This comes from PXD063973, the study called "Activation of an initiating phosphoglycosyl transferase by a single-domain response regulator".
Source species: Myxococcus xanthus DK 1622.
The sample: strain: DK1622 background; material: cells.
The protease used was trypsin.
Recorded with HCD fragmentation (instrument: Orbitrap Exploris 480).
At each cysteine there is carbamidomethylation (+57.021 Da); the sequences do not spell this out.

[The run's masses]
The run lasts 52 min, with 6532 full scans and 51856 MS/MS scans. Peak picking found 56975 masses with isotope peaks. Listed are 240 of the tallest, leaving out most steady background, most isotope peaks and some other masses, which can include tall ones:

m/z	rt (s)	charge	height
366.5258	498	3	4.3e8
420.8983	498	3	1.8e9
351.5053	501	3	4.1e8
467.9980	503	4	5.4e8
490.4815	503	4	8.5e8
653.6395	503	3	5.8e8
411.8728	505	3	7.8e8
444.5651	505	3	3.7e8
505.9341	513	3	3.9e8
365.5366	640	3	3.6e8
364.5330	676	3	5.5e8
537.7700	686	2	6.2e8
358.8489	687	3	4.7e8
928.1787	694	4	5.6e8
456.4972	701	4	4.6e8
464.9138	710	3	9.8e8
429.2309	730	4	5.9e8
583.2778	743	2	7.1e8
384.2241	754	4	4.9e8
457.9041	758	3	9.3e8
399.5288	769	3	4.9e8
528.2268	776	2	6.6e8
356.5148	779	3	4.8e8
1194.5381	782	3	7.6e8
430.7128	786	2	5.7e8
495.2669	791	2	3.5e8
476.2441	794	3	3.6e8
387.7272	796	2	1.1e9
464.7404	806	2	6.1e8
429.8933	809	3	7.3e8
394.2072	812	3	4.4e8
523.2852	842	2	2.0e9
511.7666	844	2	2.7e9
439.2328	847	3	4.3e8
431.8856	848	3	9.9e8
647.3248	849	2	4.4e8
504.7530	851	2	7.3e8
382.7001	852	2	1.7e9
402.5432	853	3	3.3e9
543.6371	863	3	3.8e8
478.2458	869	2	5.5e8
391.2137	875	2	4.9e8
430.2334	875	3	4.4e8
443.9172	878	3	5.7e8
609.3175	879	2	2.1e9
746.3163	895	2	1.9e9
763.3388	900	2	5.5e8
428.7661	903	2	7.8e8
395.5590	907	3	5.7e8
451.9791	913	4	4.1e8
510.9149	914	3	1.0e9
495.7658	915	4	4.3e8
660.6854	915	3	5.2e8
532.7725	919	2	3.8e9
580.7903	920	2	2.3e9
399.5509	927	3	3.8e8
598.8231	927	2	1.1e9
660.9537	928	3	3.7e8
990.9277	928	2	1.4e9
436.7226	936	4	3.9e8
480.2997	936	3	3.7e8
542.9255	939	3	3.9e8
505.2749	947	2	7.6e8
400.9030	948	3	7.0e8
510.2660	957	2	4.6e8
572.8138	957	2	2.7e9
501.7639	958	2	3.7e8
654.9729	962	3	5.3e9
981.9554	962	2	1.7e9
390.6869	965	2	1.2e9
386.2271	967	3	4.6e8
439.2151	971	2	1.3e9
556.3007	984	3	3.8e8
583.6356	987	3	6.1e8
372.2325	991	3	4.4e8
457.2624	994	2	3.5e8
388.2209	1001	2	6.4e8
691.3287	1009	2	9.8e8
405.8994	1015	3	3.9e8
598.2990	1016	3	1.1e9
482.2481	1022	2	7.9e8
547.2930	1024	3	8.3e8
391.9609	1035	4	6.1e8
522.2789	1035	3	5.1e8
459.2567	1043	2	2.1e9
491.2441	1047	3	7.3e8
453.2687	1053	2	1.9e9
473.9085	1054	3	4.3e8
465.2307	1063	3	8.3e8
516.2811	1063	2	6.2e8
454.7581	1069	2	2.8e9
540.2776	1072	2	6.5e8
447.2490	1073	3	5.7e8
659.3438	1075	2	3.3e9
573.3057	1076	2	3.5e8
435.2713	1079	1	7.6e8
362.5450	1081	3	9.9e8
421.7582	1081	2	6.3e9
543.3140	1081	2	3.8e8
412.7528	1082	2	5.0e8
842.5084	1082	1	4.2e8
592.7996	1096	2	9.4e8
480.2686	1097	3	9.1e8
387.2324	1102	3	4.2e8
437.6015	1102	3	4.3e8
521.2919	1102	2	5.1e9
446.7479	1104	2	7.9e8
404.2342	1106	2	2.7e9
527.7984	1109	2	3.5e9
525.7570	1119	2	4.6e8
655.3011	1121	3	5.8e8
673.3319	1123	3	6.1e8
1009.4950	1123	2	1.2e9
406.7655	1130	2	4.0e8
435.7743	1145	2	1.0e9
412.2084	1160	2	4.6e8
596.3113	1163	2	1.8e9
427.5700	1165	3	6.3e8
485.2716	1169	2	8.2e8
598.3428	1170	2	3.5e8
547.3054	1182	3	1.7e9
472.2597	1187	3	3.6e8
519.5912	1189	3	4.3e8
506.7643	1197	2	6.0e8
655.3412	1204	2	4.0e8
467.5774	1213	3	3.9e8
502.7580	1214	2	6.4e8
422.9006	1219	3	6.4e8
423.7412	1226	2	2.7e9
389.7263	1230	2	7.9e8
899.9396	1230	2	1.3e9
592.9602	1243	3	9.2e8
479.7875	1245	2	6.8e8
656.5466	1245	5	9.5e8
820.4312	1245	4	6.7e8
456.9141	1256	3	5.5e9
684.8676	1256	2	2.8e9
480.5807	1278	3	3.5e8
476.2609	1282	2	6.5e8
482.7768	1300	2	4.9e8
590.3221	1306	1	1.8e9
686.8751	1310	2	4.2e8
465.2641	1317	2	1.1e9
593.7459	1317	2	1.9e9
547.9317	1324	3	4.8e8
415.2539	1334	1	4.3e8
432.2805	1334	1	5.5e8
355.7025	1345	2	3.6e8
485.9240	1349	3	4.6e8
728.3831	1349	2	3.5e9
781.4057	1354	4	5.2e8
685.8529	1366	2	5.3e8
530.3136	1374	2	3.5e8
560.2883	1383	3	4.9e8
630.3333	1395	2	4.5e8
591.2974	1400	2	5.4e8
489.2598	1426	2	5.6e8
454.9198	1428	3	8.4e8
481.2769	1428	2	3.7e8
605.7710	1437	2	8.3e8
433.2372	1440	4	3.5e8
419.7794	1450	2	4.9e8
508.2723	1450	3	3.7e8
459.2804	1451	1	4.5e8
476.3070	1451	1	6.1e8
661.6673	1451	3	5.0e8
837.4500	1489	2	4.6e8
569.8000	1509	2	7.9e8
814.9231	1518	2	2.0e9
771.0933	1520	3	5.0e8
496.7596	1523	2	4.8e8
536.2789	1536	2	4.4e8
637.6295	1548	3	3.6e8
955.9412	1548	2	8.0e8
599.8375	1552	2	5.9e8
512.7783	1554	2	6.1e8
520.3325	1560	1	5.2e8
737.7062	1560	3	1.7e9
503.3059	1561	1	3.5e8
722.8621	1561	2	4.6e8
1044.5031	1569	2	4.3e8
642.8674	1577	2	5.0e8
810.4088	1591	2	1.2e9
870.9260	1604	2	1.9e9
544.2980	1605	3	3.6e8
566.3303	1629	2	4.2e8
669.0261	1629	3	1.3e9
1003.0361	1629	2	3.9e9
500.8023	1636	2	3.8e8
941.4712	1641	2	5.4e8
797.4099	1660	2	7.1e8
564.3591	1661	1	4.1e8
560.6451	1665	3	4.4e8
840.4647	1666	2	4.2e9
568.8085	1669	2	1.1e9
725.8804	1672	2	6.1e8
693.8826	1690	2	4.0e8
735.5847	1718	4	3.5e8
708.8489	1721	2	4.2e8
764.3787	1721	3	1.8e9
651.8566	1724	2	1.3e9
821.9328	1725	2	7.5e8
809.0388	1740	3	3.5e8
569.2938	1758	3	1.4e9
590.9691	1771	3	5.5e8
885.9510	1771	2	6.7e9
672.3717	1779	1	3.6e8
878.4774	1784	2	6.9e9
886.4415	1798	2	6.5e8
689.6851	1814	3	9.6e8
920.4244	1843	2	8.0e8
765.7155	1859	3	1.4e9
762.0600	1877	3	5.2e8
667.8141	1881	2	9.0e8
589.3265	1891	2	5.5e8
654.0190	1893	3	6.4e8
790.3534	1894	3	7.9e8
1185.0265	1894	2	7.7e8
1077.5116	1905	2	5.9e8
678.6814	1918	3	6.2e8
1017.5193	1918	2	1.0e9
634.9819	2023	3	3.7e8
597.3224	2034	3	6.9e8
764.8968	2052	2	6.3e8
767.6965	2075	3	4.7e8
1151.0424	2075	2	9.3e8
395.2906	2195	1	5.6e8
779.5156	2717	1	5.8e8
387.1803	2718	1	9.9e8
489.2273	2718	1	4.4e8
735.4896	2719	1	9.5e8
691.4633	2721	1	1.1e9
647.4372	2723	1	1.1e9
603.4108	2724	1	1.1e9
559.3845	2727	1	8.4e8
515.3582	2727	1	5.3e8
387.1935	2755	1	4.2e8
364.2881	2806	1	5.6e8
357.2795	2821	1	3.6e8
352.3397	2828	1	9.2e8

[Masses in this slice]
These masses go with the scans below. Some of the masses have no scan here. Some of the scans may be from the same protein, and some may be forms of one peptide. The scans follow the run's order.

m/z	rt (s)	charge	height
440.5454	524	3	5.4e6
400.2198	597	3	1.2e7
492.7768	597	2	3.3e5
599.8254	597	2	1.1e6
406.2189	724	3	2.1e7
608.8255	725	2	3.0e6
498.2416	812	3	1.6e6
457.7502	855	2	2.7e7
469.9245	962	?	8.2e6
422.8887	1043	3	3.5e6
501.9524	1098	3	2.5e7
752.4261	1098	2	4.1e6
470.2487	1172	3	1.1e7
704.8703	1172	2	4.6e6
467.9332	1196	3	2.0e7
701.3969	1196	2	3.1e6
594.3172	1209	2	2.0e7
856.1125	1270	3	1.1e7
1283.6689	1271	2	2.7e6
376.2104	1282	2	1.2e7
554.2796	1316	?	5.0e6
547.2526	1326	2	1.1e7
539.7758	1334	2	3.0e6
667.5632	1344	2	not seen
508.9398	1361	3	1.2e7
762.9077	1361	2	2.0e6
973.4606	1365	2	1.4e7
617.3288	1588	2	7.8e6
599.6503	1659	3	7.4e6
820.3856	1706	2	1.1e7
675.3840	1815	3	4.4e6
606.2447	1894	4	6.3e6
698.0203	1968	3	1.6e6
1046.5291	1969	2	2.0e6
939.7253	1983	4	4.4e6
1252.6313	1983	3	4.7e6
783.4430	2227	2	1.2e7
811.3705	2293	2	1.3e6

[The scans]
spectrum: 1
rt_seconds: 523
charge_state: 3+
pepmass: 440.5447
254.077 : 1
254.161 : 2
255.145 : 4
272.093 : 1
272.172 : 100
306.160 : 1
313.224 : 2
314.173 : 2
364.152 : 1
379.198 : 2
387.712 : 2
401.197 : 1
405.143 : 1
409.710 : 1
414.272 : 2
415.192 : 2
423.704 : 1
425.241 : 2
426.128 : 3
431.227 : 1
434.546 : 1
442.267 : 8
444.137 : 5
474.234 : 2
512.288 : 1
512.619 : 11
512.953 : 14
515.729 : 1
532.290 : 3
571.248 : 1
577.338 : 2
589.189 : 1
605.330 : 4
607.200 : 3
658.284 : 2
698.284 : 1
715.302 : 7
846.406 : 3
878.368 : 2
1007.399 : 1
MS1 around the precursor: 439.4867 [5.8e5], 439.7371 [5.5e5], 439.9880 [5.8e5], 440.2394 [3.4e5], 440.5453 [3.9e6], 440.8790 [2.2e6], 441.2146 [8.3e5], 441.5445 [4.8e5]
Labelled peaks: y2 = 306.16 | parent-H2O 3+ = 434.55 | y4 = 605.33 | b6 = 658.28 | b7 = 715.30
Candidates, best first:
* DVEGWAGLWMR (confidence 30%)

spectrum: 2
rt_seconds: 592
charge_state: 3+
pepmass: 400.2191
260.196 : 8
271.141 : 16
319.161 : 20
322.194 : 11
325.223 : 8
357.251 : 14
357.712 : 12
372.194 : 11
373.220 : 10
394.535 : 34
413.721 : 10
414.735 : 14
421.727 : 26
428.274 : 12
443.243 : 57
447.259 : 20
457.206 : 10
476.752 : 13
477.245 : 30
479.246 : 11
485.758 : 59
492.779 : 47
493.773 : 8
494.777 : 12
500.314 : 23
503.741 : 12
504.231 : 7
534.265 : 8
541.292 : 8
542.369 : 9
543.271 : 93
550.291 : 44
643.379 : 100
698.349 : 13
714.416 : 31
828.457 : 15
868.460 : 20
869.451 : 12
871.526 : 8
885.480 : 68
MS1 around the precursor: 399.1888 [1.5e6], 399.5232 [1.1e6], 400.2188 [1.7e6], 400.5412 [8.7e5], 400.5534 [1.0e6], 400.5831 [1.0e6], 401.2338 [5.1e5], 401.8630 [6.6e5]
Labelled peaks: internal VGN = 271.14 | y3 = 319.16 | y6 2+ = 322.19 | internal PVK = 325.22 | y7 2+ = 357.71 | y8 2+ = 414.74 | y9 2+ = 443.24 | y4 = 447.26 | y10 2+ = 492.78 | y11-H2O 2+ = 541.29 | y11 2+ = 550.29 | y6 = 643.38 | y7 = 714.42 | y8 = 828.46 | y9-NH3 = 868.46 | y9 = 885.48
Candidates, best first:
* VDVGNAPVKGDK (confidence 99%)

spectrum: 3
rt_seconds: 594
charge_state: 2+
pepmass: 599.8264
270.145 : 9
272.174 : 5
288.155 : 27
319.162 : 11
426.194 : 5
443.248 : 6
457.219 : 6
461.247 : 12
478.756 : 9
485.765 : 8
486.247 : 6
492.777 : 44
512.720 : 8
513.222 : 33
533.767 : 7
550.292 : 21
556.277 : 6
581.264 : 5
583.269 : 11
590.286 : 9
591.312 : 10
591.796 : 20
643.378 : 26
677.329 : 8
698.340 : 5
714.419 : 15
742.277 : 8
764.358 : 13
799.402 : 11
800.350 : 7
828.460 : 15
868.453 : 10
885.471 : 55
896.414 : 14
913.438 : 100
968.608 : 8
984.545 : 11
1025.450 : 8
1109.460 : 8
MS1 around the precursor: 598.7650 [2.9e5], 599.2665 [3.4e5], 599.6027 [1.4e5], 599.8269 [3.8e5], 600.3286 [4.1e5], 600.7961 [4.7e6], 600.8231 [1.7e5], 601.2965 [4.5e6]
Same neutral mass as scan 2, in a different charge state and at about the same time. Shared peaks include scan 2's y3, y6, y7, y8, y9, y9 2+, y10 2+ and y11 2+.
Labelled peaks: y3 = 319.16 | y9 2+ = 443.25 | y10 2+ = 492.78 | y11 2+ = 550.29 | b6 = 556.28 | parent-NH3 2+ = 591.31 | y6 = 643.38 | y7 = 714.42 | y8 = 828.46 | y9-NH3 = 868.45 | y9 = 885.47 | y10 = 984.55
Candidates, best first:
* VDVGNAPVKGDK (confidence 99%)

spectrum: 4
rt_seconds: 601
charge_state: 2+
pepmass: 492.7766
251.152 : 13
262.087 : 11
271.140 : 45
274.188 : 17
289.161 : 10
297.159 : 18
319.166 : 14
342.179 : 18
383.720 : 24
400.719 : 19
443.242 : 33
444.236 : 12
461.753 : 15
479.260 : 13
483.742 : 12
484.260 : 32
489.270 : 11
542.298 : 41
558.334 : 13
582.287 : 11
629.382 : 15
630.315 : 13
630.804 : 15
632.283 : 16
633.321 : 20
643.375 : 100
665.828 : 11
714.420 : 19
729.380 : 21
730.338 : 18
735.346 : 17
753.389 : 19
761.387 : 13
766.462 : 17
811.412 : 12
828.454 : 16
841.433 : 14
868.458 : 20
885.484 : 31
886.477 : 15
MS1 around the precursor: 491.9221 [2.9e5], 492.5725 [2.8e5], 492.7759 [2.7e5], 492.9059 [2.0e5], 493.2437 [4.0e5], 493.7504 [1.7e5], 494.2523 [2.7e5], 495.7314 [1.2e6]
Against scan 2, this peptide measures about 214.10 Da lighter. The two peak together, so the shorter may have broken off the longer in the ion source. Recurring here: that scan's y3, y6, y7, y8, y9 and y9 2+.
Labelled peaks: b3 = 271.14 | y3 = 319.17 | b4 = 342.18 | y9 2+ = 443.24 | parent-NH3 2+ = 484.26 | y6 = 643.38 | y7 = 714.42 | y8 = 828.45 | y9-NH3 = 868.46 | y9 = 885.48
Candidates, best first:
* VGNAPVKGDK (confidence 99%)

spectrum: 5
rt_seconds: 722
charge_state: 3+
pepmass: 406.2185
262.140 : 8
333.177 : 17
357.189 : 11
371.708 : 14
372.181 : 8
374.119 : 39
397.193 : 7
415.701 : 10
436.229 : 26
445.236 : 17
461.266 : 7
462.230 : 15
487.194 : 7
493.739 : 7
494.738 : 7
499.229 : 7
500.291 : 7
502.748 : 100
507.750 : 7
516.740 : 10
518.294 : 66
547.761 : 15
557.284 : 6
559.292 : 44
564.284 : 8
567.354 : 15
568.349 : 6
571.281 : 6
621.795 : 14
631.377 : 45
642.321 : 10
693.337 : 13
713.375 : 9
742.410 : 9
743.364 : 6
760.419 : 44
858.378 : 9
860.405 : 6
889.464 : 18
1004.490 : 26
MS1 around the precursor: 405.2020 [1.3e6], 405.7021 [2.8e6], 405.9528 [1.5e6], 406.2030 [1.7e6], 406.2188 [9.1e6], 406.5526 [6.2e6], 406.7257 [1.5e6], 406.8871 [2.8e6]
Labelled peaks: y2 = 262.14 | y3 = 333.18 | y7-H2O 2+ = 371.71 | internal DEE = 374.12 | y8-H2O 2+ = 436.23 | y8 2+ = 445.24 | y9-H2O 2+ = 493.74 | y9 2+ = 502.75 | y5 = 518.29 | y10 2+ = 559.29 | y6 = 631.38 | y7-H2O = 742.41 | y7 = 760.42 | y8 = 889.46 | y9 = 1004.49
Candidates, best first:
* VIDEEIGKADK (confidence 99%)

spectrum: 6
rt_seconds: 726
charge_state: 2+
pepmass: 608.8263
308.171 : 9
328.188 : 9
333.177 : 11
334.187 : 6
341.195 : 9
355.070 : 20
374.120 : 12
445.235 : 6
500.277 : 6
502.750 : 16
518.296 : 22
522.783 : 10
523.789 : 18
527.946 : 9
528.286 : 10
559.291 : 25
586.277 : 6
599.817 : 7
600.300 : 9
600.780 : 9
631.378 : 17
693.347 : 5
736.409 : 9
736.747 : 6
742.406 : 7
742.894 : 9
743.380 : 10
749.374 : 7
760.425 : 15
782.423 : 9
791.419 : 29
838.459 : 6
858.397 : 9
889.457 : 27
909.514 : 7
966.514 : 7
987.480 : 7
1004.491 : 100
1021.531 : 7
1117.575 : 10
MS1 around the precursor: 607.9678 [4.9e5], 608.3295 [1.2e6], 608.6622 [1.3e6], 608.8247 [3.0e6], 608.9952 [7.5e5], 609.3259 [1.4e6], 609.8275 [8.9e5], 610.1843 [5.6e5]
Same neutral mass as scan 5, at another charge and at about the same time. Recurring here: scan 5's y5, y6, y7, y8, y8 2+, y9, y9 2+ and y10 2+.
Labelled peaks: b3 = 328.19 | y3 = 333.18 | internal DEE = 374.12 | y8 2+ = 445.24 | y9 2+ = 502.75 | y5 = 518.30 | y10 2+ = 559.29 | b5 = 586.28 | parent-H2O 2+ = 599.82 | y6 = 631.38 | y7-H2O = 742.41 | y7 = 760.43 | y8 = 889.46 | y9 = 1004.49 | y10 = 1117.58
Candidates, best first:
* VIDEEIGKADK (confidence 99%)

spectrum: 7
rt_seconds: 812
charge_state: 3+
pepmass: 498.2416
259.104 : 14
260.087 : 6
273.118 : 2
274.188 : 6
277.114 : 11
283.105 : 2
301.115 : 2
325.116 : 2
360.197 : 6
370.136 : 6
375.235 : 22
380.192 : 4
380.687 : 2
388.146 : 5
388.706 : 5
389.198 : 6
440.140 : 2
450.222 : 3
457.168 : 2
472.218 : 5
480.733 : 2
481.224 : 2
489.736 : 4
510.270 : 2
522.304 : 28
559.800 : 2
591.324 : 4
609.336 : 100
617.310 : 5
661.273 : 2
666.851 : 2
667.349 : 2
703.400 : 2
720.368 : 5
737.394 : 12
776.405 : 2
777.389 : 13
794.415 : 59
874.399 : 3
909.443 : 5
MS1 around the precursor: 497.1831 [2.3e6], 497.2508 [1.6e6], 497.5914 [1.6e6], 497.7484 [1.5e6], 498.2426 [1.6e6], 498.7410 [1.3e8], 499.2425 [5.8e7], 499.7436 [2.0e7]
Labelled peaks: b5 = 661.27 | y12 2+ = 666.85 | y12 2+ isotope = 667.35 | y7 = 703.40
Candidates, best first:
* CRTNEEGELLSGK (confidence 90%)
Probably co-isolated: SDGQSFTVR (2+, m/z 498.74): b3 = 260.09 | y2 = 274.19 | y3 = 375.24 | b4 = 388.15 | y4 = 522.30 | y5 = 609.34 | y6 = 737.39 | y7 = 794.42 | y8 = 909.44

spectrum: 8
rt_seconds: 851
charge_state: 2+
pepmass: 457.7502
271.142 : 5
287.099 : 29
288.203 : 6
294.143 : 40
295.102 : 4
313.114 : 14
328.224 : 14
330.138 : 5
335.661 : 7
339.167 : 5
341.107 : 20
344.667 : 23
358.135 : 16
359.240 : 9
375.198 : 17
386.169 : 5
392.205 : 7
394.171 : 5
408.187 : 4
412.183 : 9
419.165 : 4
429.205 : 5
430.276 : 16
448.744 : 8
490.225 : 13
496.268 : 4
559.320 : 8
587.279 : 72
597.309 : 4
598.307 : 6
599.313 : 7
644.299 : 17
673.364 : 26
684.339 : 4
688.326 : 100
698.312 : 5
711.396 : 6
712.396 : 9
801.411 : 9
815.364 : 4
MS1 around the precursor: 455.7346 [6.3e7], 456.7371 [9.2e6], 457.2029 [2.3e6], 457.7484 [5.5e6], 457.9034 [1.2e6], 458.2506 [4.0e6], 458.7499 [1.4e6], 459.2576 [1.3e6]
Labelled peaks: y5 2+ = 294.14 | b3 = 328.22 | y6-H2O 2+ = 335.66 | y6 2+ = 344.67 | y3 = 375.20 | y7-H2O 2+ = 392.21 | parent-H2O 2+ = 448.74 | y4 = 490.23 | y5 = 587.28 | y6 = 688.33 | y7 = 801.41
Candidates, best first:
* LITPDEAR (confidence 99%)

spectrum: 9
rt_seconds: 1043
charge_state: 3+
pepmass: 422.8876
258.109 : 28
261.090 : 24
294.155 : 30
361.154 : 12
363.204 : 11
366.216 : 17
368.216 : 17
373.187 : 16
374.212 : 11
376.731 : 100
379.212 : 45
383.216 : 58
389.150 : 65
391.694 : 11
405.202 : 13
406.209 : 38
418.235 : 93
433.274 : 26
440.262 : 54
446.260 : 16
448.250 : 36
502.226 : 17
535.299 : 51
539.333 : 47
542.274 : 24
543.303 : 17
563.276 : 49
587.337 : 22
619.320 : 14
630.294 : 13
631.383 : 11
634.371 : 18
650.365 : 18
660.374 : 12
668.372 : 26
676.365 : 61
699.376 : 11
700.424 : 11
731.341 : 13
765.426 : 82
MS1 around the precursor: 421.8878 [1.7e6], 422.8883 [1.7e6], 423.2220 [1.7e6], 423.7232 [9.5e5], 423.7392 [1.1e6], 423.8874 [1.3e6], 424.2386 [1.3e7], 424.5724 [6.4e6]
Labelled peaks: b2 = 261.09 | internal VGH = 294.16 | a3 = 361.15 | y3-NH3 = 366.22 | y7-H2O 2+ = 374.21 | y7 2+ = 383.22 | b3 = 389.15 | y4 = 440.26 | y5 = 539.33 | internal PEVGHV = 619.32 | y6-H2O = 650.37 | y6 = 668.37 | y7 = 765.43
Candidates, best first:
* MEQLPEVGHVK (confidence 99%)

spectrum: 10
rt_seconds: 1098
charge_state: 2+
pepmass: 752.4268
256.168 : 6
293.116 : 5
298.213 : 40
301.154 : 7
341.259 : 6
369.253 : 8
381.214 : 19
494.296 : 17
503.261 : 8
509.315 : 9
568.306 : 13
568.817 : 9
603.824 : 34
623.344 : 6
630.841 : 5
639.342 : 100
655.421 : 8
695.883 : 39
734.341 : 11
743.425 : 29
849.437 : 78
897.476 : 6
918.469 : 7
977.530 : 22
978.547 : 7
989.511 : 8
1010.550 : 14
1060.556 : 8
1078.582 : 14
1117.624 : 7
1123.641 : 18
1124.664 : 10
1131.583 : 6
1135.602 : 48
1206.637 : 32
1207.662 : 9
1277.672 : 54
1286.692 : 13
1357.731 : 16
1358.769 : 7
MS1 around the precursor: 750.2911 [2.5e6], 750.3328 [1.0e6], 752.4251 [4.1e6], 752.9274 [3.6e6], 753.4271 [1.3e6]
Labelled peaks: internal LAA = 256.17 | b3 = 298.21 | internal AAGT = 301.15 | b4 = 369.25 | y3 = 381.21 | y4 = 494.30 | b6-H2O = 509.32 | y10 2+ = 568.31 | y11 2+ = 603.82 | y5 = 623.34 | y12 2+ = 639.34 | b7 = 655.42 | y13 2+ = 695.88 | parent-H2O 2+ = 743.43 | y7 = 849.44 | y8 = 977.53 | b10 = 1010.55 | y9 = 1078.58 | b11 = 1123.64 | y10 = 1135.60 | y11 = 1206.64 | y12 = 1277.67 | b12 = 1286.69 | b13 = 1357.73
Candidates, best first:
* LLAAGTKPEELYAK (confidence 99%)

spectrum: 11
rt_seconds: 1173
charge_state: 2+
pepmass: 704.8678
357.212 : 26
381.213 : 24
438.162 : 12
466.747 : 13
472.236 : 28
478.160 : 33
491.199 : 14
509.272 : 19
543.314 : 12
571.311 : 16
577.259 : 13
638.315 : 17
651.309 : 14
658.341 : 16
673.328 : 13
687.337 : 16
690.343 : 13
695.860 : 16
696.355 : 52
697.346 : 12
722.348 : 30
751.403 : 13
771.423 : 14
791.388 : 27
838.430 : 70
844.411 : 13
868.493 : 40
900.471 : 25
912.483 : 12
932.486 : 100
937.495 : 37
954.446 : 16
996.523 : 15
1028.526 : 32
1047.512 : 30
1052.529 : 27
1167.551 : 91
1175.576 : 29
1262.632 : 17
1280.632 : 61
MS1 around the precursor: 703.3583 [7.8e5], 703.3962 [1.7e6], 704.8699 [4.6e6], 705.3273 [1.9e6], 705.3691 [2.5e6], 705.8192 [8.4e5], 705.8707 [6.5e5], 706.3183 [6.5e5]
Labelled peaks: b3 = 357.21 | y3 = 381.21 | b4 = 472.24 | y4 = 509.27 | a5 = 543.31 | b5 = 571.31 | y5 = 638.32 | b6 = 658.34 | parent-H2O 2+ = 695.86 | parent-NH3 2+ = 696.36 | y6 = 751.40 | b7 = 771.42 | y7 = 838.43 | b8 = 900.47 | y8 = 937.50 | b9 = 1028.53 | y9 = 1052.53 | y10 = 1167.55 | b11 = 1262.63 | y11 = 1280.63
Candidates, best first:
* KLDDVSLEQYAK (confidence 99%)
Probably co-isolated: SM[+15.9949]QDPIADM[+15.9949]LTR (2+, m/z 705.33): b4 = 478.16 | y5 = 651.31 | y6 = 722.35 | y8 = 932.49 | y9 = 1047.51 | y10 = 1175.58

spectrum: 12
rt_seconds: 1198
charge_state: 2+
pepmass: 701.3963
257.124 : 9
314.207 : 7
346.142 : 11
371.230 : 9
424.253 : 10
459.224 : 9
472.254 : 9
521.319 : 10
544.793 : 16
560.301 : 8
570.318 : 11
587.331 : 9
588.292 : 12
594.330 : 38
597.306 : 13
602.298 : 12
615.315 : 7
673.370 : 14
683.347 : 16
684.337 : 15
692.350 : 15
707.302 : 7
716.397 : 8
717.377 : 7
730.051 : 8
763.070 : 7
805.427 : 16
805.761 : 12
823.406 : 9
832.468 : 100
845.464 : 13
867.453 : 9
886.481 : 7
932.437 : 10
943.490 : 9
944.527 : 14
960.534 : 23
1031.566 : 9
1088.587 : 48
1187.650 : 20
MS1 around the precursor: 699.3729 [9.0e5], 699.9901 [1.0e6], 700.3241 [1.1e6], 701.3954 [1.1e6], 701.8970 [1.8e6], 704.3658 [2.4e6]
Labelled peaks: internal GAQ = 257.12 | b3 = 314.21 | b4 = 371.23 | b5-H2O = 424.25 | y8-NH3 2+ = 472.25 | y4 = 521.32 | y10 2+ = 544.79 | b6 = 570.32 | y11 2+ = 594.33 | y7 = 832.47 | y8-NH3 = 943.49 | y8 = 960.53 | y9 = 1031.57 | y10 = 1088.59 | y11 = 1187.65
Candidates, best first:
* TLVGAQPVDAFKR (confidence 99%)

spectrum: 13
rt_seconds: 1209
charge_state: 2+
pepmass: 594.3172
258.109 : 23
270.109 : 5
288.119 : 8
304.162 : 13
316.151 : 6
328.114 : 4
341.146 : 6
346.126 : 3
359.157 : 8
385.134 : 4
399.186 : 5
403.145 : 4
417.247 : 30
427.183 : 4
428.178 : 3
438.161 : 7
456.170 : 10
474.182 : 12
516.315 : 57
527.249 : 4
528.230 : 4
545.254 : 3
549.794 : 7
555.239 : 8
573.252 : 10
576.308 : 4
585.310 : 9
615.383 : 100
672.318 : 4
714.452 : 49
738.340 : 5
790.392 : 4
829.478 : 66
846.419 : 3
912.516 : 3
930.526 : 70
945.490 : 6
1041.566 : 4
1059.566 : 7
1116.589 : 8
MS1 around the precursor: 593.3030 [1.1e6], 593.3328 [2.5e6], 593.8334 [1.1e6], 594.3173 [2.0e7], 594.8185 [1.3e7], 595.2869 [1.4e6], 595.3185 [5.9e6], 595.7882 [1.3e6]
Labelled peaks: b3 = 258.11 | internal GET-H2O = 270.11 | internal GET = 288.12 | y2 = 304.16 | internal TDV = 316.15 | internal ETD-H2O = 328.11 | b4-H2O = 341.15 | internal ETD = 346.13 | b4 = 359.16 | internal GETD = 403.15 | y3 = 417.25 | b5-H2O = 456.17 | b5 = 474.18 | y4 = 516.32 | a6 = 545.25 | y10-H2O 2+ = 549.79 | b6-H2O = 555.24 | b6 = 573.25 | parent-H2O 2+ = 585.31 | y5 = 615.38 | b7 = 672.32 | y6 = 714.45 | y7 = 829.48 | y8-H2O = 912.52 | y8 = 930.53 | y9-H2O = 1041.57 | y9 = 1059.57 | y10 = 1116.59
Candidates, best first:
* AGETDVVVLER (confidence 99%)

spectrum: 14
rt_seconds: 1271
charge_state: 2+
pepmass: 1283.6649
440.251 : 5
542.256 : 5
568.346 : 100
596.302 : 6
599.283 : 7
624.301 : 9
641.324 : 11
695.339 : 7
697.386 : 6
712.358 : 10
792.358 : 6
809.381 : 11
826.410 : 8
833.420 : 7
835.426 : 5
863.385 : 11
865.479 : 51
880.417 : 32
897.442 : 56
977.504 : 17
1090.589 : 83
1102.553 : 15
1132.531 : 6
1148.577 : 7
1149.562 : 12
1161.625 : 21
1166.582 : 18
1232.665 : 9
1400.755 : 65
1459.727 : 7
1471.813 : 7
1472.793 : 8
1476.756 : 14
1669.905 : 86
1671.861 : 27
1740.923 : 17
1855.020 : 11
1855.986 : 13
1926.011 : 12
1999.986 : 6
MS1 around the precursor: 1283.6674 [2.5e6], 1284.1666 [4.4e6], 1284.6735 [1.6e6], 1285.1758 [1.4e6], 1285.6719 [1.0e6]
Labelled peaks: b5 = 542.26 | y5 = 568.35 | b6-NH3 = 624.30 | b6 = 641.32 | b7-NH3 = 695.34 | y6 = 697.39 | b7 = 712.36 | b8-NH3 = 809.38 | b8 = 826.41 | y8 = 865.48 | b9-NH3 = 880.42 | b9 = 897.44 | y11 = 1090.59 | b12-H2O = 1148.58 | b12-NH3 = 1149.56 | y12 = 1161.63 | b12 = 1166.58 | y13 = 1232.67 | y15 = 1400.76 | b16-NH3 = 1459.73 | y16 = 1471.81 | b16 = 1476.76 | y18 = 1669.91 | y19 = 1740.92 | y21 = 1926.01
Candidates, best first:
* LNAENVANAPTAPAAAPGAPAEPPVQK (confidence 99%)

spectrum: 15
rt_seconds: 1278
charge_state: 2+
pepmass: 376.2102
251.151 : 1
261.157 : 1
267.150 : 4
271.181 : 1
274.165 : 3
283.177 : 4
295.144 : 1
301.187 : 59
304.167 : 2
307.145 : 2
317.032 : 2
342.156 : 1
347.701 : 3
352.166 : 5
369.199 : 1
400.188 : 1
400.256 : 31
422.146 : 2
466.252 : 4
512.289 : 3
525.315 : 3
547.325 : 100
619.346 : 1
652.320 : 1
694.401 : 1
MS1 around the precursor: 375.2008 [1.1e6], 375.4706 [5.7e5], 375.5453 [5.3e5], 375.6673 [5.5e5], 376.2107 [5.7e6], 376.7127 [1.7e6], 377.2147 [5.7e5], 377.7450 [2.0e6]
Labelled peaks: internal FF-CO = 267.15 | y5 2+ = 274.17 | y3-H2O = 283.18 | internal FF = 295.14 | y3 = 301.19 | internal FVG = 304.17 | y6 2+ = 347.70 | b3 = 352.17 | y4 = 400.26 | y5 = 547.33
Candidates, best first:
* GFFVGPK (confidence 99%)

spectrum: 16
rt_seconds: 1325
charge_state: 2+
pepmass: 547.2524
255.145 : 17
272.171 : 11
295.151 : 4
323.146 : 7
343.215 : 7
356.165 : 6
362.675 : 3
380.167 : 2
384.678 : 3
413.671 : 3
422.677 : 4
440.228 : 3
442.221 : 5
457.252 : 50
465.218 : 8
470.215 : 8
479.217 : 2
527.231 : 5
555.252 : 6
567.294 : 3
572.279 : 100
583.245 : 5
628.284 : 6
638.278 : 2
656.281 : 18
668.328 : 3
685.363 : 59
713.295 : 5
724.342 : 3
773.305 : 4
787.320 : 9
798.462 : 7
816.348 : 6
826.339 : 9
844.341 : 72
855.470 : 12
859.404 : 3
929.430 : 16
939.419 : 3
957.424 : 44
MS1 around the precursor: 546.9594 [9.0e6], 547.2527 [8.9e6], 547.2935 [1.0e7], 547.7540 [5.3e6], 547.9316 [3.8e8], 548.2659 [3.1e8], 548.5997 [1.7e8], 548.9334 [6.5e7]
Labelled peaks: none made
Candidates, best first: no confident match
Seems to contain ions of: AGGHFGEMGLIDNAPR (3+, m/z 547.93): y2 = 272.17 | b4 = 323.15 | y4 = 457.25 | b5 = 470.22 | y5 = 572.28 | b7 = 656.28 | y6 = 685.36 | b8 = 787.32 | b9 = 844.34 | y8 = 855.47 | b10 = 957.42

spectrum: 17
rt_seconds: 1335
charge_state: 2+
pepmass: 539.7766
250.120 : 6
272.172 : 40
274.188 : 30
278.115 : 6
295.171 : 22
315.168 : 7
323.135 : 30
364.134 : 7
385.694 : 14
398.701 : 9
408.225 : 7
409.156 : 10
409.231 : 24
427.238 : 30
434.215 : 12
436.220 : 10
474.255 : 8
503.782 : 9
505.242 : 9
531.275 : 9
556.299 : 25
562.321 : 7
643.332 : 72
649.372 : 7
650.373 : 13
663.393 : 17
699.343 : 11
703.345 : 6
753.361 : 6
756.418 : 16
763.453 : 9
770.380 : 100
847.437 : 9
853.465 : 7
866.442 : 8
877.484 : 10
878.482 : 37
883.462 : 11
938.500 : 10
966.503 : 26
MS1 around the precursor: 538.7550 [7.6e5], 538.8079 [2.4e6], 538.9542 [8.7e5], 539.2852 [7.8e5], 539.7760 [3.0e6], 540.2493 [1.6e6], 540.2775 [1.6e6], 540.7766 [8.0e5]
Labelled peaks: y2 = 272.17 | b3 = 323.14 | a4 = 408.23 | y3 = 409.23 | y7 2+ = 427.24 | b4 = 436.22 | b5-H2O = 505.24 | y4 = 556.30 | y5 = 643.33 | y6 = 756.42 | y7 = 853.47
Candidates, best first:
* [-17.0265]-QNPLSFHPR (confidence 99%)

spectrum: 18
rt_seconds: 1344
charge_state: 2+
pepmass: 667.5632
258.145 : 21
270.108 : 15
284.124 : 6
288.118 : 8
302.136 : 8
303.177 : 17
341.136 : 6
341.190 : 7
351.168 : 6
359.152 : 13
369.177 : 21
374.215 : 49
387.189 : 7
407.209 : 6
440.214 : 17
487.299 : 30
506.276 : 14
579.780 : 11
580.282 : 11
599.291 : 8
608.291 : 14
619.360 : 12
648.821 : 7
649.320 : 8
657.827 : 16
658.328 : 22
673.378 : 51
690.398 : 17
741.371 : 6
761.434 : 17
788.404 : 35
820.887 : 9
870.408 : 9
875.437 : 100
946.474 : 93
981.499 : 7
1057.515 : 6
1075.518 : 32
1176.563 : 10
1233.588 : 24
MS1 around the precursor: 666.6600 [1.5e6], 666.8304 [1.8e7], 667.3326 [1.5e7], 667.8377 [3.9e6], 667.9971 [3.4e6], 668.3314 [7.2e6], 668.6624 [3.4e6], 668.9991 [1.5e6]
Labelled peaks: none made
Candidates, best first: unidentified
Seems to contain ions of: VGTEASDWLAQR (2+, m/z 666.83): b3 = 258.15 | y2 = 303.18 | y3 = 374.22 | b4 = 387.19 | y4 = 487.30 | y5 = 673.38 | y6 = 788.40 | y7 = 875.44 | y8 = 946.47 | y9 = 1075.52 | y10 = 1176.56 | y11 = 1233.59

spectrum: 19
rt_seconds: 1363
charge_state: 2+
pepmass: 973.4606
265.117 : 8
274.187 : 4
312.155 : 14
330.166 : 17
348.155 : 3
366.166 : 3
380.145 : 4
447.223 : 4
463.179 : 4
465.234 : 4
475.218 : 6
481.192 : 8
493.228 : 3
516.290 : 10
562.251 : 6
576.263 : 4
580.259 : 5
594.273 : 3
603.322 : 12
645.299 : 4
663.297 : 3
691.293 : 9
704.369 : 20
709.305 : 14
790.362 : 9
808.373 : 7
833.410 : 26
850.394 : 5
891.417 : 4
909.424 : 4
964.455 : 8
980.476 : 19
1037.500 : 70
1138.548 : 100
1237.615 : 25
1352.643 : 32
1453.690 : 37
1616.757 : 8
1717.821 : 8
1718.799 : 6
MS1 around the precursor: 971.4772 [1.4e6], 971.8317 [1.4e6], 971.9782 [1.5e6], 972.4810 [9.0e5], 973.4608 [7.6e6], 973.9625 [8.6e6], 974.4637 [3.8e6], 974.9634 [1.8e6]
Labelled peaks: internal TY = 265.12 | y2 = 274.19 | b3-H2O = 312.16 | b3 = 330.17 | internal TYT-H2O = 348.16 | internal TYT = 366.17 | internal YTD = 380.15 | a4 = 465.23 | b4-H2O = 475.22 | internal TYTD = 481.19 | b4 = 493.23 | y5 = 516.29 | b5-H2O = 576.26 | b5 = 594.27 | y6 = 603.32 | b6-H2O = 691.29 | y7 = 704.37 | b6 = 709.31 | b7-H2O = 790.36 | b7 = 808.37 | y8 = 833.41 | y16-H2O 2+ = 850.39 | b8-H2O = 891.42 | b8 = 909.42 | parent-H2O 2+ = 964.46 | y9 = 980.48 | y10 = 1037.50 | y11 = 1138.55 | y12 = 1237.62 | y13 = 1352.64 | y14 = 1453.69 | y15 = 1616.76
Candidates, best first:
* VETYTDVTGFETSGGQVR (confidence 99%)

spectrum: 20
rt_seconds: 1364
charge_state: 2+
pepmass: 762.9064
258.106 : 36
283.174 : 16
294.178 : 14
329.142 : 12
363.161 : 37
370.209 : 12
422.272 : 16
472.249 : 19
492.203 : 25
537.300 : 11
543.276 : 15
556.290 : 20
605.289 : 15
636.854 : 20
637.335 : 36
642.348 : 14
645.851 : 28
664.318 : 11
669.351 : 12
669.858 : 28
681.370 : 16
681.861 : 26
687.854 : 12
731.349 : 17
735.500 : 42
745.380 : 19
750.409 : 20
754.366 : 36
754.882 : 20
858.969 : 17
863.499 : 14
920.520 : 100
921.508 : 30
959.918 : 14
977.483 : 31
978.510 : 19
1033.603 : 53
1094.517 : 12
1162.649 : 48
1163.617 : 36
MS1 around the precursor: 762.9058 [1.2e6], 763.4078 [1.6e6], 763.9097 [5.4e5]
Labelled peaks: internal QE = 258.11 | y2 = 294.18 | internal AQE = 329.14 | b3 = 363.16 | y3 = 422.27 | b4 = 492.20 | y4 = 537.30 | b5 = 605.29 | y11-H2O 2+ = 636.85 | y11-NH3 2+ = 637.34 | y11 2+ = 645.85 | y12 2+ = 681.37 | y6 = 750.41 | y7 = 863.50 | y8 = 920.52 | y9 = 1033.60 | y10 = 1162.65
Candidates, best first:
* YAQELGLNVDKFK (confidence 99%)

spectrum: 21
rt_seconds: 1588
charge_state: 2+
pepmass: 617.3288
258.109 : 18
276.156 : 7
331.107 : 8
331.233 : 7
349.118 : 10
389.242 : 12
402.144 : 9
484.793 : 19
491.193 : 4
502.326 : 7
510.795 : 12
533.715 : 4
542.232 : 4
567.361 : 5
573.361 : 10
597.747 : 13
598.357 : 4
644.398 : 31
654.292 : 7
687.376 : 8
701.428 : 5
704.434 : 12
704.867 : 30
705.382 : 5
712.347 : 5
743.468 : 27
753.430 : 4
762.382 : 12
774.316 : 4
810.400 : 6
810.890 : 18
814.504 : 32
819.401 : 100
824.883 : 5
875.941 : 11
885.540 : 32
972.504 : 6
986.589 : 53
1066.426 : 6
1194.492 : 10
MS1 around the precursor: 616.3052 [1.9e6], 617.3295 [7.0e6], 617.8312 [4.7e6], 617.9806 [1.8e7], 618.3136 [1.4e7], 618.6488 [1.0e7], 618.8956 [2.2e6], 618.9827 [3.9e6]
Labelled peaks: y2 = 276.16 | b3-H2O = 331.11 | b3 = 349.12 | y3 = 389.24 | b4-H2O = 402.14 | y10-H2O 2+ = 484.79 | b5 = 491.19 | y4 = 502.33 | y5 = 573.36 | y6 = 644.40 | y7 = 743.47 | y8 = 814.50 | y9 = 885.54 | y10 = 986.59
Candidates, best first:
* SCTAAVAALLEK (confidence 99%)

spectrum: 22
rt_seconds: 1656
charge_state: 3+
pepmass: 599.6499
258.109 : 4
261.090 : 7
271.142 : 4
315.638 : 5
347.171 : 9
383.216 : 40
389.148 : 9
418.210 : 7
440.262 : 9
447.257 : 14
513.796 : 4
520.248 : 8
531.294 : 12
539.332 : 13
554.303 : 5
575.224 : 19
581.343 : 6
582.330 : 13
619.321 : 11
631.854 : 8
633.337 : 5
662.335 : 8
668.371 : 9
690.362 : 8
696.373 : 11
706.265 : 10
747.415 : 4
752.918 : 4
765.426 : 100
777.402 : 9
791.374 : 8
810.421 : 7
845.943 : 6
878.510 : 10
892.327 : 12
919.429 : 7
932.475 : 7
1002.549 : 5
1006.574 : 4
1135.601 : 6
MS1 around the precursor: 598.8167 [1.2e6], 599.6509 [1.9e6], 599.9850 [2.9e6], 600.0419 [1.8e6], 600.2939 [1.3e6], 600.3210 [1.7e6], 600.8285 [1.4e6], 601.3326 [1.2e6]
Against scan 9, the neutral mass is about 530.29 Da heavier. Shared peaks include scan 9's y4, y5, y6, y7 and y7 2+. Moved by the same mass: that scan's b2 to 791.37 (b7 here), b3 to 919.43 (b8 here).
Labelled peaks: internal EQ = 258.11 | internal ME = 261.09 | internal AQA = 271.14 | b3 = 347.17 | y7 2+ = 383.22 | internal MEQ = 389.15 | b4 = 418.21 | y4 = 440.26 | internal PEVGH = 520.25 | b5 = 531.29 | y5 = 539.33 | internal PEVGHV = 619.32 | b6 = 662.34 | y6 = 668.37 | y12 2+ = 690.36 | y7-H2O = 747.42 | y7 = 765.43 | b7 = 791.37 | y8 = 878.51 | b8 = 919.43 | y9 = 1006.57 | y10 = 1135.60
Candidates, best first:
* FAQALMEQLPEVGHVK (confidence 99%)

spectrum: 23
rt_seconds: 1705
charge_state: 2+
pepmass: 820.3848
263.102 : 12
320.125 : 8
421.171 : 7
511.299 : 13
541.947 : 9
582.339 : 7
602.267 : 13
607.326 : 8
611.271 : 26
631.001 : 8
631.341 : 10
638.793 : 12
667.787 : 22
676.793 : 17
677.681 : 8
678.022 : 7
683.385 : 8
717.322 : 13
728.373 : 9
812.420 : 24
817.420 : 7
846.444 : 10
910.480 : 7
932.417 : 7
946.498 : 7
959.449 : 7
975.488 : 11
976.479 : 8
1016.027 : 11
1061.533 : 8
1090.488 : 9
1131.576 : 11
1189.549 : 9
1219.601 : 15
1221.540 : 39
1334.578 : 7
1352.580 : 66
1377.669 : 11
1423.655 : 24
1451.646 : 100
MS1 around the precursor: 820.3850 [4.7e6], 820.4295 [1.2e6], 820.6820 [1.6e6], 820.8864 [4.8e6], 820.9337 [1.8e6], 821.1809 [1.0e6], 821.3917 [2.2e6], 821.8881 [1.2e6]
Labelled peaks: b2 = 263.10 | b3 = 320.13 | b4 = 421.17 | b11-H2O 2+ = 602.27 | b11 2+ = 611.27 | b12-H2O 2+ = 667.79 | b12 2+ = 676.79 | b13-H2O 2+ = 717.32 | y9 = 1061.53 | y11 = 1219.60 | b11 = 1221.54 | b12-H2O = 1334.58 | b12 = 1352.58 | y13 = 1377.67 | a13 = 1423.66 | b13 = 1451.65
Candidates, best first:
* DFGTGTLEREDMVIG (confidence 99%)
Probably co-isolated: RGQGPETTIVHHAAPAPVAASVGVEYTAPAAPR (4+, m/z 820.42): y5 = 511.30 | y6 = 582.34 | y7 = 683.39 | y8 = 846.44 | y9 = 975.49 | y11 = 1131.58

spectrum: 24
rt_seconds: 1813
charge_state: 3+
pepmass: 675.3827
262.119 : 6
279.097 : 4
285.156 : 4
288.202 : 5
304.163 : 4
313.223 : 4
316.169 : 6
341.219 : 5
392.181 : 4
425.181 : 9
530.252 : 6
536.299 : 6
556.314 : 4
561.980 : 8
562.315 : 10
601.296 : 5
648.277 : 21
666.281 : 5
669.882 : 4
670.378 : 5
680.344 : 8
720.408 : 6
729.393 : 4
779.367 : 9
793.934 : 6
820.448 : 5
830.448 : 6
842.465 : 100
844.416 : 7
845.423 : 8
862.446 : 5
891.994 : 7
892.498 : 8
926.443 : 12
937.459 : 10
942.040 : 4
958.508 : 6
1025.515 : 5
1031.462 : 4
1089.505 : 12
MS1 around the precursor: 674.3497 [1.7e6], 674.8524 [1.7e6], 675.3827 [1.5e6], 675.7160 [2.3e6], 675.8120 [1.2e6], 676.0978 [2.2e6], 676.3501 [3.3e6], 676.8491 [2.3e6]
Labelled peaks: y2 = 288.20 | a4 = 313.22 | b4 = 341.22 | y11 2+ = 669.88 | y11 2+ isotope = 670.38 | y12 2+ = 720.41 | y13 2+ = 793.93 | y14 2+ = 842.47 | y15 2+ = 891.99 | y15 2+ isotope = 892.50
Candidates, best first:
* AAVVPFTPRPPLYPTELR (confidence 90%)

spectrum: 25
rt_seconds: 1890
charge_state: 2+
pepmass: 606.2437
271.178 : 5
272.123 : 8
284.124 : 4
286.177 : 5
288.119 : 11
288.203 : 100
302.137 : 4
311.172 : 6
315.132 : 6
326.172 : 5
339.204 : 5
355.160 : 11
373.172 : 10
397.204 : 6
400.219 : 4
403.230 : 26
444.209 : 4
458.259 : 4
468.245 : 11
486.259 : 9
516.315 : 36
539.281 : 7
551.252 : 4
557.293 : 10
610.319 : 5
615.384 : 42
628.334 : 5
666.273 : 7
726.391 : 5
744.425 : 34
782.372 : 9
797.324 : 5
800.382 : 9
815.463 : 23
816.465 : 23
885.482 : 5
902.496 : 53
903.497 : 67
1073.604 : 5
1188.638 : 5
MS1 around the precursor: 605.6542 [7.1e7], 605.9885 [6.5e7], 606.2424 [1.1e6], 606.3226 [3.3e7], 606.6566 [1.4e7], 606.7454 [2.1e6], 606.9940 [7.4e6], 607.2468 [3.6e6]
Labelled peaks: none made
Candidates, best first: no peptide assigned
Seems to contain ions of: AAETLAADGISAEVIDLR (3+, m/z 605.65): b3 = 272.12 | y2 = 288.20 | b4 = 373.17 | y3 = 403.23 | b5 = 486.26 | y4 = 516.32 | b6 = 557.29 | y5 = 615.38 | b7 = 628.33 | y6 = 744.43 | b9 = 800.38 | y7 = 815.46 | y8 = 902.50

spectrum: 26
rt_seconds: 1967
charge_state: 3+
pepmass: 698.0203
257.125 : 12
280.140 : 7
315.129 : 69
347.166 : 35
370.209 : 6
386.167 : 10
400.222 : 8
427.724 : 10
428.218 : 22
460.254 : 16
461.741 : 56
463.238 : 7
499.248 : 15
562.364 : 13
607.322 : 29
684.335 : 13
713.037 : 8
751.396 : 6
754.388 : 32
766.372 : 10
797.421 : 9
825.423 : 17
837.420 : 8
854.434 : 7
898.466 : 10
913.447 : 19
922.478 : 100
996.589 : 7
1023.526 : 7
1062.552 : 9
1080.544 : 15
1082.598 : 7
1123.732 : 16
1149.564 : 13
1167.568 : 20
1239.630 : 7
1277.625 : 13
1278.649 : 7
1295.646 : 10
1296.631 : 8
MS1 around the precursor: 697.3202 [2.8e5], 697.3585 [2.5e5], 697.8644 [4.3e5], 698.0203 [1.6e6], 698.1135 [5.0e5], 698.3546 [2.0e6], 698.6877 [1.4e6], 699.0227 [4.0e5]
Labelled peaks: internal AGQ = 257.13 | b3 = 315.13 | y3 = 347.17 | internal LAGQ = 370.21 | a4 = 400.22 | b4 = 428.22 | y4 = 460.25 | y8 2+ = 461.74 | b5 = 499.25 | y5 = 607.32 | b7 = 684.34 | y6 = 754.39 | b8 = 797.42 | y7 = 825.42 | b9-NH3 = 837.42 | b9 = 854.43 | y8 = 922.48 | y9 = 1023.53 | y10-H2O = 1062.55 | y10 = 1080.54 | y11-H2O = 1149.56 | y11 = 1167.57 | y13-H2O = 1277.63 | y13 = 1295.65
Candidates, best first:
* DQALAGQLGASGTPAFFIN[+0.9840]GR (confidence 95%)

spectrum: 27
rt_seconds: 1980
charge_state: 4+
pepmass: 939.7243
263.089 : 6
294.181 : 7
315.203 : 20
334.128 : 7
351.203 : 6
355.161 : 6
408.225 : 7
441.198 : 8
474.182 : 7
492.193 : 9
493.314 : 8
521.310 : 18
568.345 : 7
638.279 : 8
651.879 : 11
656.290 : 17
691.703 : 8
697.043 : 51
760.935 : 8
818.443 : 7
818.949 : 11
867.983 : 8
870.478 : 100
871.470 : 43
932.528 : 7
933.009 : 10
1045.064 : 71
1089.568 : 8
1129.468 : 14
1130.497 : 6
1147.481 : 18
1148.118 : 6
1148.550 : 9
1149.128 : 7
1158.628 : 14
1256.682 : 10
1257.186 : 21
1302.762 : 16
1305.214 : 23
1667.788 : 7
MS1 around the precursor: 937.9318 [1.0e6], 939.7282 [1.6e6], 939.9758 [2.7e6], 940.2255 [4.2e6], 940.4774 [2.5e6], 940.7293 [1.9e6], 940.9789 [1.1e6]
Labelled peaks: b2 = 263.09 | internal PPV = 294.18 | y3 = 315.20 | b3 = 334.13 | internal PPVG = 351.20 | internal PQE = 355.16 | internal PPVGG = 408.23 | internal PVDE = 441.20 | b5-H2O = 474.18 | b5 = 492.19 | internal PPVGGL = 521.31 | y6 = 568.35 | y13 2+ = 651.88 | internal PVDESQ = 656.29 | y20 3+ = 697.04 | y15 2+ = 760.94 | y16 2+ = 818.44 | y16 2+ isotope = 818.95 | y17 2+ = 867.98 | y26 3+ = 870.48 | y9-H2O = 932.53 | y20 2+ = 1045.06 | b11-H2O = 1129.47 | b11 = 1147.48 | y23 2+ = 1158.63 | y25 2+ = 1256.68 | y25 2+ isotope = 1257.19 | y13 = 1302.76 | y26 2+ = 1305.21 | b17 = 1667.79
Candidates, best first:
* MMASAPVDESQPPVGGLPQEVDAFPAALRPEGPVPAK (confidence 90%)

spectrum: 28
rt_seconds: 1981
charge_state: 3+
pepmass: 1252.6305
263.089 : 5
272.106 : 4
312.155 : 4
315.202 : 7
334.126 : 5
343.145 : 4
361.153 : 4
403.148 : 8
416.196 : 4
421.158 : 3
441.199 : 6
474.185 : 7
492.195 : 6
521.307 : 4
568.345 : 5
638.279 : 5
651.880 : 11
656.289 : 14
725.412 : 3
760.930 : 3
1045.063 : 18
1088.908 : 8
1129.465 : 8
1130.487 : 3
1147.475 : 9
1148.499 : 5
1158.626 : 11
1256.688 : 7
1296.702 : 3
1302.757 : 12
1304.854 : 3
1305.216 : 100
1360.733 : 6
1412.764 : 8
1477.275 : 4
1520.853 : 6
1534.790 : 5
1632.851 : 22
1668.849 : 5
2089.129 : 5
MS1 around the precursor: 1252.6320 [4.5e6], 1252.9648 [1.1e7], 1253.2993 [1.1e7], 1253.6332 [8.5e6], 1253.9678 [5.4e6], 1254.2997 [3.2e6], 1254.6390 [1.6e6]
Same neutral mass as scan 27, in a different charge state and at about the same time. Recurring here: that scan's y6, y13, y13 2+, y15 2+, y20 2+, y23 2+, y25 2+ and y26 2+.
Labelled peaks: b2 = 263.09 | internal PVD = 312.16 | y3 = 315.20 | b3 = 334.13 | internal MASA = 361.15 | b4-H2O = 403.15 | b4 = 421.16 | internal PVDE = 441.20 | b5-H2O = 474.19 | b5 = 492.20 | internal PPVGGL = 521.31 | y6 = 568.35 | y13 2+ = 651.88 | internal PVDESQ = 656.29 | y14 2+ = 725.41 | y15 2+ = 760.93 | y20 2+ = 1045.06 | b11-H2O = 1129.47 | b11 = 1147.48 | y23 2+ = 1158.63 | y25 2+ = 1256.69 | y26-NH3 2+ = 1296.70 | y13 = 1302.76 | y26 2+ = 1305.22 | y27-NH3 2+ = 1360.73 | y28 2+ = 1412.76 | y29 2+ = 1477.28 | y15 = 1520.85 | y30 2+ = 1534.79 | y32 2+ = 1632.85 | y20 = 2089.13
Candidates, best first:
* MMASAPVDESQPPVGGLPQEVDAFPAALRPEGPVPAK (confidence 90%)

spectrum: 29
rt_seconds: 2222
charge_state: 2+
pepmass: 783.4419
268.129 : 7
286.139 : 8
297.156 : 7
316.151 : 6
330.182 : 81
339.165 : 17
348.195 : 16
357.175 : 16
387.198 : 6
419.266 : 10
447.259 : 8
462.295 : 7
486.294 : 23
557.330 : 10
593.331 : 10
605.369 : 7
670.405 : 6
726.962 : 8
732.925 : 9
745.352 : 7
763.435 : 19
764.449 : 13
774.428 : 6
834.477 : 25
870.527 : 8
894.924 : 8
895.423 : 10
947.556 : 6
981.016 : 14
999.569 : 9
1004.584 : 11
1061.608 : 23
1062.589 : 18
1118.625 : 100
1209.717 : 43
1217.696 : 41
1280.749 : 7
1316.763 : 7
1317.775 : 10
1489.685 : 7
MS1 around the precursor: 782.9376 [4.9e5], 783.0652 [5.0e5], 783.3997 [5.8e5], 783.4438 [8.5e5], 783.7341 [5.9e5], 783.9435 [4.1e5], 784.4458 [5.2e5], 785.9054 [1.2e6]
Labelled peaks: b3-H2O = 268.13 | b3 = 286.14 | b4-H2O = 339.17 | b4 = 357.18 | y4 = 486.29 | y5 = 557.33 | y11 2+ = 605.37 | y6 = 670.41 | y14 2+ = 732.93 | parent-H2O 2+ = 774.43 | y8 = 870.53 | y9 = 999.57 | b11-H2O = 1062.59 | y11 = 1209.72 | y12 = 1280.75
Candidates, best first:
* TPSAPLESILAPLEK (confidence 99%)
Probably co-isolated: FTVVGGGLAGLMTTIK (2+, m/z 782.94): b3 = 348.20 | b4 = 447.26 | y4 = 462.30 | y5 = 593.33 | y7 = 763.44 | y8 = 834.48 | y9 = 947.56 | y10 = 1004.58 | y11 = 1061.61 | y12 = 1118.63 | y13 = 1217.70 | y14 = 1316.76

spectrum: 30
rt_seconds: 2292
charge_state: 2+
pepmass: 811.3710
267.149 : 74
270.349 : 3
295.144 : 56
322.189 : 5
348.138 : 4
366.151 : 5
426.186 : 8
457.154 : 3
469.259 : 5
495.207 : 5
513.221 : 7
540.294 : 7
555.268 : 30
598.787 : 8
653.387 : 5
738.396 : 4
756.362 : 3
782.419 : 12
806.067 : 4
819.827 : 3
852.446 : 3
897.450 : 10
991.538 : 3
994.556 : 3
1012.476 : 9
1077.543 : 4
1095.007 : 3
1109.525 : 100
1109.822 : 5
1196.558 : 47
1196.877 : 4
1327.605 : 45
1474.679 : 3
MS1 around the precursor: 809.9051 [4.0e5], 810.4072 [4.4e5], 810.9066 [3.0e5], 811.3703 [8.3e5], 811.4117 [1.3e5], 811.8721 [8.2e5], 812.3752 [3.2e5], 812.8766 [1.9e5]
Labelled peaks: a2 = 267.15 | b2 = 295.14 | y2 = 322.19 | internal FMS-H2O = 348.14 | internal FMS = 366.15 | b3 = 426.19 | y3 = 469.26 | b4-H2O = 495.21 | b4 = 513.22 | y4 = 540.29 | y9 2+ = 555.27 | y10 2+ = 598.79 | y5 = 653.39 | y6 = 782.42 | y7 = 897.45 | y8 = 1012.48 | y9 = 1109.53 | y10 = 1196.56 | y11 = 1327.61 | y12 = 1474.68
Candidates, best first:
* FFMSPDDELAFFR (confidence 99%)

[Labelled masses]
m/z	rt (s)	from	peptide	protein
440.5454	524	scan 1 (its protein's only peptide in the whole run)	DVEGWAGLWMR (only a guess)	Conserved domain protein (Q1DC59), if the peptide is right (rests on one peptide)
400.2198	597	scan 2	VDVGNAPVKGDK	DSBA-like thioredoxin domain protein (Q1D7G6)
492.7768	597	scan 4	VGNAPVKGDK	DSBA-like thioredoxin domain protein (Q1D7G6)
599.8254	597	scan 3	VDVGNAPVKGDK	DSBA-like thioredoxin domain protein (Q1D7G6)
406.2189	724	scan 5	VIDEEIGKADK	DSBA-like thioredoxin domain protein (Q1D7G6)
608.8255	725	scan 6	VIDEEIGKADK	DSBA-like thioredoxin domain protein (Q1D7G6)
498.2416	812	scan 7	CRTNEEGELLSGK	Uncharacterized protein (Q1CZP9)
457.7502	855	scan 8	LITPDEAR	Sarcosine oxidase, beta subunit family protein (Q1D5D0)
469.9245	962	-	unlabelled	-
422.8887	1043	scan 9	MEQLPEVGHVK	Sarcosine oxidase, beta subunit family protein (Q1D5D0)
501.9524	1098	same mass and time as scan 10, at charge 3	LLAAGTKPEELYAK	DSBA-like thioredoxin domain protein (Q1D7G6)
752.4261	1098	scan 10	LLAAGTKPEELYAK	DSBA-like thioredoxin domain protein (Q1D7G6)
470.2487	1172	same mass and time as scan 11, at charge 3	KLDDVSLEQYAK	DSBA-like thioredoxin domain protein (Q1D7G6)
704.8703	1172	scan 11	KLDDVSLEQYAK	DSBA-like thioredoxin domain protein (Q1D7G6)
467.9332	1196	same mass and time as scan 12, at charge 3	TLVGAQPVDAFKR	DSBA-like thioredoxin domain protein (Q1D7G6)
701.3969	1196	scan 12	TLVGAQPVDAFKR	DSBA-like thioredoxin domain protein (Q1D7G6)
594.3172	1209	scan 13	AGETDVVVLER	Sarcosine oxidase, beta subunit family protein (Q1D5D0)
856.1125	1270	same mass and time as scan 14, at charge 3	LNAENVANAPTAPAAAPGAPAEPPVQK	DSBA-like thioredoxin domain protein (Q1D7G6)
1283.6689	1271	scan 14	LNAENVANAPTAPAAAPGAPAEPPVQK	DSBA-like thioredoxin domain protein (Q1D7G6)
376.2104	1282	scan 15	GFFVGPK	Uncharacterized protein (Q1CZP9)
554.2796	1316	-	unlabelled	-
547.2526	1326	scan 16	unlabelled	-
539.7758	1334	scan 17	[-17.0265]-QNPLSFHPR	DSBA-like thioredoxin domain protein (Q1D7G6)
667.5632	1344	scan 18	unlabelled	-
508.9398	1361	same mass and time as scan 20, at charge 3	YAQELGLNVDKFK	DSBA-like thioredoxin domain protein (Q1D7G6)
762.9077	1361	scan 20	YAQELGLNVDKFK	DSBA-like thioredoxin domain protein (Q1D7G6)
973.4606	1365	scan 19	VETYTDVTGFETSGGQVR	Sarcosine oxidase, beta subunit family protein (Q1D5D0)
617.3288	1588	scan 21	SCTAAVAALLEK	Sarcosine oxidase, beta subunit family protein (Q1D5D0)
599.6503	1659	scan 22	FAQALMEQLPEVGHVK	Sarcosine oxidase, beta subunit family protein (Q1D5D0)
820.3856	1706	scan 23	DFGTGTLEREDMVIG	Sarcosine oxidase, beta subunit family protein (Q1D5D0)
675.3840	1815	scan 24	AAVVPFTPRPPLYPTELR	Sarcosine oxidase, beta subunit family protein (Q1D5D0)
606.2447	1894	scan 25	unlabelled	-
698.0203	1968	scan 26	DQALAGQLGASGTPAFFIN[+0.9840]GR	DSBA-like thioredoxin domain protein (Q1D7G6)
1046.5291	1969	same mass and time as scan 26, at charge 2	DQALAGQLGASGTPAFFIN[+0.9840]GR	DSBA-like thioredoxin domain protein (Q1D7G6)
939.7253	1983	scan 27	MMASAPVDESQPPVGGLPQEVDAFPAALRPEGPVPAK	Sarcosine oxidase, beta subunit family protein (Q1D5D0)
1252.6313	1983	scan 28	MMASAPVDESQPPVGGLPQEVDAFPAALRPEGPVPAK	Sarcosine oxidase, beta subunit family protein (Q1D5D0)
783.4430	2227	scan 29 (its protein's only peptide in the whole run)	TPSAPLESILAPLEK	Uncharacterized protein (Q1DG89) (rests on one peptide)
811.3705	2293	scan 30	FFMSPDDELAFFR	Uncharacterized protein (Q1CZP9)

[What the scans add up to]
- Scans 2, 3, 4, 5, 6, 10, 11, 12, 14, 17, 20 and 26: 10 peptides of DSBA-like thioredoxin domain protein (MXAN_3206, Q1D7G6). These scans cover residues 5-13, 43-54, 79-99, 323-386, 474-486 and 522-534 of its 551 residues.
- Scans 7, 15 and 30: 3 peptides of Uncharacterized protein (MXAN_5989, Q1CZP9). These scans cover residues 31-43, 118-130 and 173-179 of its 204 residues.
- Scans 8, 9, 13, 19, 21, 22, 23, 24, 27 and 28: 9 peptides of Sarcosine oxidase, beta subunit family protein (MXAN_3963, Q1D5D0). These scans cover residues 46-57, 64-118, 140-150, 232-239, 282-299, 397-412 and 491-505 of its 505 residues.